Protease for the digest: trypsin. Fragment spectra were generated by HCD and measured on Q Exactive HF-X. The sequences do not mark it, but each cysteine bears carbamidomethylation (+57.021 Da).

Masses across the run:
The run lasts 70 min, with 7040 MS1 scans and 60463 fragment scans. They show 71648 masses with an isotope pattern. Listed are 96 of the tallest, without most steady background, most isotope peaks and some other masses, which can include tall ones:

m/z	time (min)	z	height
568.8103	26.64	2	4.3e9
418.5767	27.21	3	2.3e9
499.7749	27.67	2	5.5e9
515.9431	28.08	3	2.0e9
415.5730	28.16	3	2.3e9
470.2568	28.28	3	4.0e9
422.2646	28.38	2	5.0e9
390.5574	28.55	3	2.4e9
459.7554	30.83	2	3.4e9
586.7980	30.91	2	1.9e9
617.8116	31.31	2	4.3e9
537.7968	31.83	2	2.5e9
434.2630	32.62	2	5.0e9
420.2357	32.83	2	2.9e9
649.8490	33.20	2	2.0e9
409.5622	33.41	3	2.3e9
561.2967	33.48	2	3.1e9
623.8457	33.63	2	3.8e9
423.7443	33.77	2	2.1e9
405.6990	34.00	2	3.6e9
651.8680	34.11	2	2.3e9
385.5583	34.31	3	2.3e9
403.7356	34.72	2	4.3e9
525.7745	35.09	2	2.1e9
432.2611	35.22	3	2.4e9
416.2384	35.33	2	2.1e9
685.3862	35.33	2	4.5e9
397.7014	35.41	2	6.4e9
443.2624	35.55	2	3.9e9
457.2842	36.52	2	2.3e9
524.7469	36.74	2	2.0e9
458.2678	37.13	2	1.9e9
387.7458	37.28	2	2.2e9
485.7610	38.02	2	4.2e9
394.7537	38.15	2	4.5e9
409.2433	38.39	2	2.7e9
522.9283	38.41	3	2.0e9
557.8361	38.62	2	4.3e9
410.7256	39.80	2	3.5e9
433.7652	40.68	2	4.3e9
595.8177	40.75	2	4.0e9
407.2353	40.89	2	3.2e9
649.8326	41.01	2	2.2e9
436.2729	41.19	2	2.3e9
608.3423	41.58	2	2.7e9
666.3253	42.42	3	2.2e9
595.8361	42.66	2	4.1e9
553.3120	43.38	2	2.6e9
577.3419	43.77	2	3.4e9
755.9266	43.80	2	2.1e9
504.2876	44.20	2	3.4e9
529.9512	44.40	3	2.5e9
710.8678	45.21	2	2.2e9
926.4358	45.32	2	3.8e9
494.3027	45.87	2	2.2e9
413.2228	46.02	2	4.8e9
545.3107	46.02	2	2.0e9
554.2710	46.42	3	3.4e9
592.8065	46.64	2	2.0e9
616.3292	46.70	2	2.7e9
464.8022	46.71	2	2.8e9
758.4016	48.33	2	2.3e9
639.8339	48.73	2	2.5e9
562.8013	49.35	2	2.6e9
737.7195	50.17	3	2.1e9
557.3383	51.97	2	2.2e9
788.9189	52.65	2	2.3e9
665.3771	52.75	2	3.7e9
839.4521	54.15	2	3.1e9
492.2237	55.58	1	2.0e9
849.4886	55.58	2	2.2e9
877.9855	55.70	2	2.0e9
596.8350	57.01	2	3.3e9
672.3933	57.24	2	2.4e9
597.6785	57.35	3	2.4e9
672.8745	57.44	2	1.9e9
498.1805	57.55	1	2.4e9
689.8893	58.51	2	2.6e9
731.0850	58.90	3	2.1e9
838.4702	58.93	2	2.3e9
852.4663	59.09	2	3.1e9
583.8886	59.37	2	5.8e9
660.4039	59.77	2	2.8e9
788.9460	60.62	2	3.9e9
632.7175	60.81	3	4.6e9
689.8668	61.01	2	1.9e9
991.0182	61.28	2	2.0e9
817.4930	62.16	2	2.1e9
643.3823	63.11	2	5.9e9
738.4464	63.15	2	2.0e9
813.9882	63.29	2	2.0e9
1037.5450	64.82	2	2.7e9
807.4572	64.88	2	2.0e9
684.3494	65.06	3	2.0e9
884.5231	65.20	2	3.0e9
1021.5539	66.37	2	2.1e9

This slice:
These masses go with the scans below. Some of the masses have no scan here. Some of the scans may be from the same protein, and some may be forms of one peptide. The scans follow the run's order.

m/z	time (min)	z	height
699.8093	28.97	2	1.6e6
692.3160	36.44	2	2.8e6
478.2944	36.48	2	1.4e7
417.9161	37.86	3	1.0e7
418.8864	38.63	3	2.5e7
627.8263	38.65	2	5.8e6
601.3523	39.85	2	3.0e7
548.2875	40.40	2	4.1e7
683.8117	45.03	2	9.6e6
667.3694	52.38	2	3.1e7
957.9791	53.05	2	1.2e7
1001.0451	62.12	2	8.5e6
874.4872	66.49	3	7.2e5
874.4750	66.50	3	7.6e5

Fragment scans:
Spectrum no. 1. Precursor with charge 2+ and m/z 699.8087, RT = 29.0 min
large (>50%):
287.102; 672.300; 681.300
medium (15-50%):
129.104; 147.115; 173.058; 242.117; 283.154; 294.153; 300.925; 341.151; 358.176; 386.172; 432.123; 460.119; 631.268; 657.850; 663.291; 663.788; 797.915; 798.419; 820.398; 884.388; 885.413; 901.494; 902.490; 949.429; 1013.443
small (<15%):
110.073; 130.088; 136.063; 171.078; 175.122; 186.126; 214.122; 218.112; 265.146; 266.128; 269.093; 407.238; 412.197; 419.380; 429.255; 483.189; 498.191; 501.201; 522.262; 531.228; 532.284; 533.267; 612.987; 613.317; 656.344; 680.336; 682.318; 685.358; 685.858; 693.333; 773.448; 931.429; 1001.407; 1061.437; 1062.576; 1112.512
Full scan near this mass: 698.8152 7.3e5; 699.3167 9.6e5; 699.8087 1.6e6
Proposed peptide: DGNVEGM(ox)SADIM(ox)K 99%
Peak identities:
287.102 b3
884.388 y8
1013.443 y9
820.398 y8-CH4SO
294.153 y2
173.058 b2
358.176 a4
129.104 y1-H2O
386.172 b4
147.115 y1
680.336 y6
498.191 b5-NH3
1112.512 y10
407.238 y3
522.262 y4
269.093 b3-H2O
130.088 y1-NH3

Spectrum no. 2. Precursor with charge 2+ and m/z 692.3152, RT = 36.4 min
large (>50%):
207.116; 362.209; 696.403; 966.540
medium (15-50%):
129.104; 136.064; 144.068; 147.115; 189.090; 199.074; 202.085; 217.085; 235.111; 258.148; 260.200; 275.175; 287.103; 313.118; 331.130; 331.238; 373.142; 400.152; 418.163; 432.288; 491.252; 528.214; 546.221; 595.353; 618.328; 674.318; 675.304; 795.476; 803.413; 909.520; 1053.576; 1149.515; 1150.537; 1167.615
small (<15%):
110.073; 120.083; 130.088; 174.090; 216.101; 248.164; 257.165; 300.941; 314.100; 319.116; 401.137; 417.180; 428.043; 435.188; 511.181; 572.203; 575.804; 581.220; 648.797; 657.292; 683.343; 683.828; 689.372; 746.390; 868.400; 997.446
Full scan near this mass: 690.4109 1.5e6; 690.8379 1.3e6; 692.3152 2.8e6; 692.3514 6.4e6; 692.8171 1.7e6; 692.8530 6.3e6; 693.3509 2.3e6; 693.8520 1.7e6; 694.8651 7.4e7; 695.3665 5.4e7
Proposed peptide: DGNVEGM(ox)SADIMK via the M+1 peak 20% or DGNVEGMSADIM(ox)K via the M+1 peak 10%
The doubt is over which residue is modified.
Peak identities under the best match:
147.115 y1
287.103 b3
130.088 y1-NH3
997.446 y9
868.400 y8

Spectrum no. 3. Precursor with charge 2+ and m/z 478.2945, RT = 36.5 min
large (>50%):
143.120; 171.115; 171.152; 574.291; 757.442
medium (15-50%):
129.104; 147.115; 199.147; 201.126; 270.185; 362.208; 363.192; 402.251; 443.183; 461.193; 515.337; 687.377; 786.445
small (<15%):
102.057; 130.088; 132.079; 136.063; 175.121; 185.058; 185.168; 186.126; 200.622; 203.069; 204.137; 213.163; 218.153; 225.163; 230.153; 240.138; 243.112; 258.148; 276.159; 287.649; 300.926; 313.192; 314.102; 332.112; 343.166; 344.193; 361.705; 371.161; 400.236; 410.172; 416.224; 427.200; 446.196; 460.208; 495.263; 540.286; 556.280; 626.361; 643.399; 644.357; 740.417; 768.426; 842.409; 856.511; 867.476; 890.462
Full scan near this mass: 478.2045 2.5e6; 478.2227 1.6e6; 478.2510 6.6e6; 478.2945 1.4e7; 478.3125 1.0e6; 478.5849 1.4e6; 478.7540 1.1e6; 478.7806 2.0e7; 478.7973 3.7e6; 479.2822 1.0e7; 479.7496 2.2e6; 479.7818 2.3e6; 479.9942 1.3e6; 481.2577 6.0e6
Proposed peptide: VVNQINRI 90% or VVNQLNRI 10%
I/L variants: identical fragment masses.
Peak identities under the best match:
757.442 y6
171.152 a2
515.337 y4
402.251 y3
199.147 b2
643.399 y5
740.417 y6-NH3
856.511 y7
313.192 b3

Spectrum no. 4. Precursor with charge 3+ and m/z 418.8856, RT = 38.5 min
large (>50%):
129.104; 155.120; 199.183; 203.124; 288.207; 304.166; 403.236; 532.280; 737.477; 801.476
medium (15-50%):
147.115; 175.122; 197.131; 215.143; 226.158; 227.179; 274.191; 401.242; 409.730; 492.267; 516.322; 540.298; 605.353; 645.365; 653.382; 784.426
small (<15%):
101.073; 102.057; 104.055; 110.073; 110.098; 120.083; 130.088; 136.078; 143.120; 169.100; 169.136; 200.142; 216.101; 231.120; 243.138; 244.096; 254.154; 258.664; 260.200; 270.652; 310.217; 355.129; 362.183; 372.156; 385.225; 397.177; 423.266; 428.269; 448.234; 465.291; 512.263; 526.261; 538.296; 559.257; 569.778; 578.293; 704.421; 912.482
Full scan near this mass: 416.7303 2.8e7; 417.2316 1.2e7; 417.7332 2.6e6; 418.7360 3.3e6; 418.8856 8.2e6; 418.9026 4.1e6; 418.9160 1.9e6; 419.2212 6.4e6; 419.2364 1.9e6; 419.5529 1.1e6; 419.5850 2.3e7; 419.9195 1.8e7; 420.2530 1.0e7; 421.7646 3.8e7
Proposed peptide: VNEQMLHDLR 99%
Peak identities:
403.236 y3
288.207 y2
175.122 y1
540.298 y4
653.382 y5
784.426 y6
104.055 imm(M)
448.234 y7-NH3²⁺
512.263 y8-H2O²⁺
102.057 imm(E)
110.073 imm(H)
578.293 y9²⁺
372.156 internal NEQ
101.073 imm(Q)
569.778 y9-NH3²⁺
270.652 y4²⁺
912.482 y7
385.225 y3-H2O
Further peaks fit a co-eluting peptide: VMPKPVIAM(ox)VR (3+), giving b2 231.120, y2 274.191, y4 492.267, y5 605.353, y6 704.421, y7 801.476

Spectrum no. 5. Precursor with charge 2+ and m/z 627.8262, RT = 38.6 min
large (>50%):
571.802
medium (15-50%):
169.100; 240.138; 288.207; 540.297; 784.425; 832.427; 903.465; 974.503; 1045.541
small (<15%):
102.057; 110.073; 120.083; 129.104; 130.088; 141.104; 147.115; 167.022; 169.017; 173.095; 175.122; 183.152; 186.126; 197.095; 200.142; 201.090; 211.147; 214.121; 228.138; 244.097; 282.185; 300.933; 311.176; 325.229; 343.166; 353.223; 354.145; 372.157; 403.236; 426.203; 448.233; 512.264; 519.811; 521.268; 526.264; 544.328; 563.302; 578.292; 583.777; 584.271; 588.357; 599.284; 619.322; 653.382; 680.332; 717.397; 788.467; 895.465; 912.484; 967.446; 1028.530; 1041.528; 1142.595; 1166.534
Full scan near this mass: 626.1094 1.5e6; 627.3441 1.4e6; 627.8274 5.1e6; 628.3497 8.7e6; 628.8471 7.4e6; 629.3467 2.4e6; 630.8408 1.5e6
Same neutral mass as scan 4, in a different charge state and at about the same time. Shared peaks include scan 4's y1, y2, y3, y4, y5, y6, y7 and y9²⁺.
Proposed peptide: VNEQMLHDLR 99%
Peak identities:
288.207 y2
540.297 y4
784.425 y6
214.121 b2
175.122 y1
653.382 y5
1041.528 y8
578.292 y9²⁺
912.484 y7
403.236 y3
110.073 imm(H)
967.446 b8
343.166 b3
521.268 y8²⁺
512.264 y8-H2O²⁺
354.145 internal NEQ-H2O
197.095 b2-NH3
372.157 internal NEQ
448.233 y7-NH3²⁺
102.057 imm(E)
186.126 a2
895.465 y7-NH3
Further peaks fit a co-eluting peptide: IPAAADENSLVR (2+), giving b2 211.147, b3 282.185, b4 353.223, y5 588.357, y6 717.397, y7 832.427, y8 903.465, y9 974.503, y10 1045.541, y11 1142.595

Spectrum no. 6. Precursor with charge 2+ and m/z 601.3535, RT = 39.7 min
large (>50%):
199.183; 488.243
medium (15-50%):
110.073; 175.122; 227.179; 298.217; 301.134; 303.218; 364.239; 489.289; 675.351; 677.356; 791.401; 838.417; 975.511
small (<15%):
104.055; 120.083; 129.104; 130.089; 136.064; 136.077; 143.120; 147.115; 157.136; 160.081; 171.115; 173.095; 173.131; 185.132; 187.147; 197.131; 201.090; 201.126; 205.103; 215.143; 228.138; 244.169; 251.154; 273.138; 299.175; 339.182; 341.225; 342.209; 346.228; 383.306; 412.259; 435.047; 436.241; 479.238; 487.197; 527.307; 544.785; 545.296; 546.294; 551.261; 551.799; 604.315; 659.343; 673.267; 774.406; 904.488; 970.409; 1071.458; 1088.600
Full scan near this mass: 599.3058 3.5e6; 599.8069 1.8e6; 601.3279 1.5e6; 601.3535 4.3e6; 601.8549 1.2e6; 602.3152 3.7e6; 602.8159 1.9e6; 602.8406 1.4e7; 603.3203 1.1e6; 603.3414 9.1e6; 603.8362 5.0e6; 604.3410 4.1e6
Proposed peptide: ILAINPGSTSTK 99%
Peak identities:
199.183 a2
677.356 y7
227.179 b2
298.217 b3
791.401 y8
129.104 y1-H2O
904.488 y9
147.115 y1
1088.600 y11
299.175 internal AIN
436.241 y4
130.089 y1-NH3
659.343 y7-H2O
412.259 internal LAIN
339.182 y7²⁺

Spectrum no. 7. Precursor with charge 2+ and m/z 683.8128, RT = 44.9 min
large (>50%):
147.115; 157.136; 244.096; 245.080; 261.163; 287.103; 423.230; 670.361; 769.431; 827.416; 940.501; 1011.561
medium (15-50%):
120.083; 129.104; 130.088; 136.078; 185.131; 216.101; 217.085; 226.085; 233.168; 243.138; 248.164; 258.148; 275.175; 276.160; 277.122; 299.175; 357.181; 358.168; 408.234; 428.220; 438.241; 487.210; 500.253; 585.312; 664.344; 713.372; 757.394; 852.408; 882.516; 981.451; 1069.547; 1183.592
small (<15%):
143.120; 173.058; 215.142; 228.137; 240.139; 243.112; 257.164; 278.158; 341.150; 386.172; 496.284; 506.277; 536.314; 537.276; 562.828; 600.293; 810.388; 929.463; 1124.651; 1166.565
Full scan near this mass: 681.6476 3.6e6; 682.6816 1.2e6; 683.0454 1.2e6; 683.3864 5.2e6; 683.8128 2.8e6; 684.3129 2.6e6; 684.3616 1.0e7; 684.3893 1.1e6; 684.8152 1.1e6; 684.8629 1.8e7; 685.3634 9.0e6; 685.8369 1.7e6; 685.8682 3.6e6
Relative to scan 1, the neutral mass is about 31.99 Da lighter. Recurring here: that scan's b2, b3, b4 and y1. Moved by the same mass: that scan's y8 to 852.408, y9 to 981.451.
Proposed peptide: DGNVEGMSADIMK 90%
Peak identities:
287.103 b3
147.115 y1
129.104 y1-H2O
852.408 y8
981.451 y9
130.088 y1-NH3
664.344 y6
386.172 b4
173.058 b2
278.158 y2

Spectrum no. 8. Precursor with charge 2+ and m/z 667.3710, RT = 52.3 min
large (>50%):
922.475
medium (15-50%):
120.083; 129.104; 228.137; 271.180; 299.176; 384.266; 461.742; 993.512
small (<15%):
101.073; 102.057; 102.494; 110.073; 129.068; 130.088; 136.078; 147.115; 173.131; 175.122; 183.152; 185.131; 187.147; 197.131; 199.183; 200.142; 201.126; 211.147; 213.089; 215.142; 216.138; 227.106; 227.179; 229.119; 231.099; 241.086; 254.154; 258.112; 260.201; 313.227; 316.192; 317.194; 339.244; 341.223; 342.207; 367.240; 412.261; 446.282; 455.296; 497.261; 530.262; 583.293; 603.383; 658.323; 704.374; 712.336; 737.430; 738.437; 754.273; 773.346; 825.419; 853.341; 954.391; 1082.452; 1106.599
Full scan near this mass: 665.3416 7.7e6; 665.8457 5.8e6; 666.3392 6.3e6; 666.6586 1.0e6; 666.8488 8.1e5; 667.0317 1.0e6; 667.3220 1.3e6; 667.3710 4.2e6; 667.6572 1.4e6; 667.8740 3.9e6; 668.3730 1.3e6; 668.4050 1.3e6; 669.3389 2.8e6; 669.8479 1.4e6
Proposed peptide: GGLLAPLESGTYR 99%
Peak identities:
922.475 y8
228.137 b3
993.512 y9
384.266 a5
461.742 y8²⁺
136.078 imm(Y)
341.223 b4
211.147 internal PL
175.122 y1
313.227 a4
412.261 b5
183.152 internal PL-CO
712.336 y6
583.293 y5
227.179 internal LL
102.057 imm(E)
199.183 internal LL-CO
497.261 y9²⁺
825.419 y7
1106.599 y10
200.142 a3
185.131 internal LA

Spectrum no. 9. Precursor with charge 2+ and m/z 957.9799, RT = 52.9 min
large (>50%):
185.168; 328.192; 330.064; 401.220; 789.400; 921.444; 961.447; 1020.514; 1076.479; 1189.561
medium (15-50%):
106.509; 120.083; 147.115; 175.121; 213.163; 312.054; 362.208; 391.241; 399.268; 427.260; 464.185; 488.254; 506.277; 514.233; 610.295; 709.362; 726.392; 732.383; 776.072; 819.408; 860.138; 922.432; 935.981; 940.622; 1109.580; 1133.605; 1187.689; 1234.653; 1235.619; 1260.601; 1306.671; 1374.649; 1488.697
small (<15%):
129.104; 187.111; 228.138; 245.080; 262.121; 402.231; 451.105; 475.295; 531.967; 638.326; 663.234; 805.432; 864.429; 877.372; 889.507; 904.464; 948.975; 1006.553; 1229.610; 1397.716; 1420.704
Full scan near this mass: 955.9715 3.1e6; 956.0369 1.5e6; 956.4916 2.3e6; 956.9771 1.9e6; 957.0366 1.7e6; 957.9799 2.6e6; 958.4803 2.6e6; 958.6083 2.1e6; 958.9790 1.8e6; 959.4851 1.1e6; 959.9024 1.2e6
Proposed peptide: VIDVNNALDGDGPFSPER 99%
Peak identities:
328.192 b3
401.220 y3
1076.479 y10
789.400 y7
1189.561 y11
961.447 y9
185.168 a2
488.254 y4
1488.697 y14
213.163 b2
175.121 y1
1374.649 y13
1260.601 y12
709.362 b7-NH3
726.392 b7
120.083 imm(F)
399.268 a4
427.260 b4
732.383 y6
948.975 precursor-H2O²⁺
638.326 b6-NH3
Further peaks fit a co-eluting peptide: GDDETYTIVGSAEADPFK (2+), giving y1 147.115, y3 391.241, y9 921.444, y10 1020.514, y11 1133.605, y12 1234.653, y13 1397.716

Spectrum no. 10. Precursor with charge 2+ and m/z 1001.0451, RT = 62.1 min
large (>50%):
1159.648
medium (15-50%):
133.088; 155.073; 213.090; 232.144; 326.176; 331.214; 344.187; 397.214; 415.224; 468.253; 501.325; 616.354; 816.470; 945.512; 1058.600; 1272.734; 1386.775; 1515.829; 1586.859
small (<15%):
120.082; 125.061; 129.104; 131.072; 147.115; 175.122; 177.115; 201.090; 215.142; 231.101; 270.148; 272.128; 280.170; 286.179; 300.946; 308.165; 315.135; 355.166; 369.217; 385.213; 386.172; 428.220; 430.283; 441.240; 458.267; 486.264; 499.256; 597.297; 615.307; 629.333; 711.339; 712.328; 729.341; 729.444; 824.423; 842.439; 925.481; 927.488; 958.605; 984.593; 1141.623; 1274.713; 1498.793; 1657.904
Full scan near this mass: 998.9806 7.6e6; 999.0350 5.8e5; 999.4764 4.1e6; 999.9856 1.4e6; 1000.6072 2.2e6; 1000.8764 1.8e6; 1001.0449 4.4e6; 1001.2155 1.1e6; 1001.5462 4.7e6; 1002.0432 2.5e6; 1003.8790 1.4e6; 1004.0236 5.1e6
Proposed peptide: ETLAAENITLESLDAVVGR 99%
Peak identities:
1159.648 y11
945.512 y9
816.470 y8
326.176 b3-H2O
232.144 y2
1058.600 y10
331.214 y3
1386.775 y13
501.325 y5
397.214 b4-H2O
468.253 b5-H2O
1272.734 y12
1515.829 y14
344.187 b3
1586.859 y15
616.354 y6
213.090 b2-H2O
415.224 b4
486.264 b5
430.283 y4
824.423 b8-H2O
842.439 b8
597.297 b6-H2O
231.101 b2
712.328 b7-NH3
615.307 b6
175.122 y1
315.135 internal AEN
215.142 internal TL
711.339 b7-H2O
1657.904 y16
925.481 b9-H2O
201.090 internal AE
272.128 internal AAE
386.172 internal AAEN
286.179 internal TLA
1498.793 y14-NH3
458.267 a5
428.220 internal AENI
385.213 internal LAAE

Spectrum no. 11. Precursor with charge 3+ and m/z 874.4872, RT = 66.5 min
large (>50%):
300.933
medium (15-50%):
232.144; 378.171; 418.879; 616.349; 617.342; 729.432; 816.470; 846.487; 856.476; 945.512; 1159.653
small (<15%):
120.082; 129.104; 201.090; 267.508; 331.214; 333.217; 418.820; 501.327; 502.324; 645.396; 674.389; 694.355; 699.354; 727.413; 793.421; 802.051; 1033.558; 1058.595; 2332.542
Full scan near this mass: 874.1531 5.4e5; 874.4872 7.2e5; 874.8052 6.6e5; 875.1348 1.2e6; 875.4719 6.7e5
Proposed peptide: TEFIKETLAAENITLESLDAVVGR via the M+2 peak 90%
Peak identities:
945.512 y9
816.470 y8
1159.653 y11
616.349 y6
729.432 y7
232.144 y2
378.171 b3
120.082 imm(F)
1058.595 y10
501.327 y5
331.214 y3

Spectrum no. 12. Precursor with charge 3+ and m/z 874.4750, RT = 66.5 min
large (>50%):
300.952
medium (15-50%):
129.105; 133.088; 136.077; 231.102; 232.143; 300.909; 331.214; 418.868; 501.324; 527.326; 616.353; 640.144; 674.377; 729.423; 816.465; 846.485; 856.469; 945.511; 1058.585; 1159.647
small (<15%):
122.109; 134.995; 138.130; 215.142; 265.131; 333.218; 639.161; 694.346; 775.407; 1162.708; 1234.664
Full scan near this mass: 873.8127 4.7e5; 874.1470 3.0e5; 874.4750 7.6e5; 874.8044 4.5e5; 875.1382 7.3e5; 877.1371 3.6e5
Proposed peptide: TEFIKETLAAEN(deam)ITLESLDAVVGR via the M+1 peak 80% or TEFIKETLAAENITLESLDAVVGR via the M+2 peak 5%
Either deamidation, or the instrument picked a heavier isotope.
Peak identities under the best match:
1159.647 y11
816.465 y8
945.511 y9
232.143 y2
616.353 y6
231.102 b2
331.214 y3
1058.585 y10
729.423 y7
501.324 y5

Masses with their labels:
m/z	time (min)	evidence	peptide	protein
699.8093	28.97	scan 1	DGNVEGM(ox)SADIM(ox)K	csoR
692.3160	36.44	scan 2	DGNVEGM(ox)SADIMK via the M+1 peak (only a guess)	csoR, if the peptide is right
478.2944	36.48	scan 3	VVNQINRI	csoR
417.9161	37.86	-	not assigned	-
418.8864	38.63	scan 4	VNEQMLHDLR	buk
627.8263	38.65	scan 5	VNEQMLHDLR	buk
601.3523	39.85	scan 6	ILAINPGSTSTK	buk
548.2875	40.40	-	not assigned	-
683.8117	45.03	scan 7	DGNVEGMSADIMK	csoR
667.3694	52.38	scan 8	GGLLAPLESGTYR	buk
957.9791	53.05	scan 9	VIDVNNALDGDGPFSPER	buk
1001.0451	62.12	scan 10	ETLAAENITLESLDAVVGR	buk
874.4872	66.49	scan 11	TEFIKETLAAENITLESLDAVVGR via the M+2 peak	buk
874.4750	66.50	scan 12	TEFIKETLAAEN(deam)ITLESLDAVVGR via the M+1 peak (uncertain)	buk

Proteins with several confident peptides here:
- Scans 1, 3 and 7: 2 peptides of Copper-sensing transcriptional repressor CsoR (csoR, A0A1D2K309). These scans cover residues 80-100 of its 100 residues. Scan 2 may belong here too.
- Scans 4, 5, 6, 8, 9, 10, 11 and 12: 6 peptides of Probable butyrate kinase (buk, A0A1D2L7A5). These scans cover residues 5-16, 52-98 and 198-215 of its 363 residues.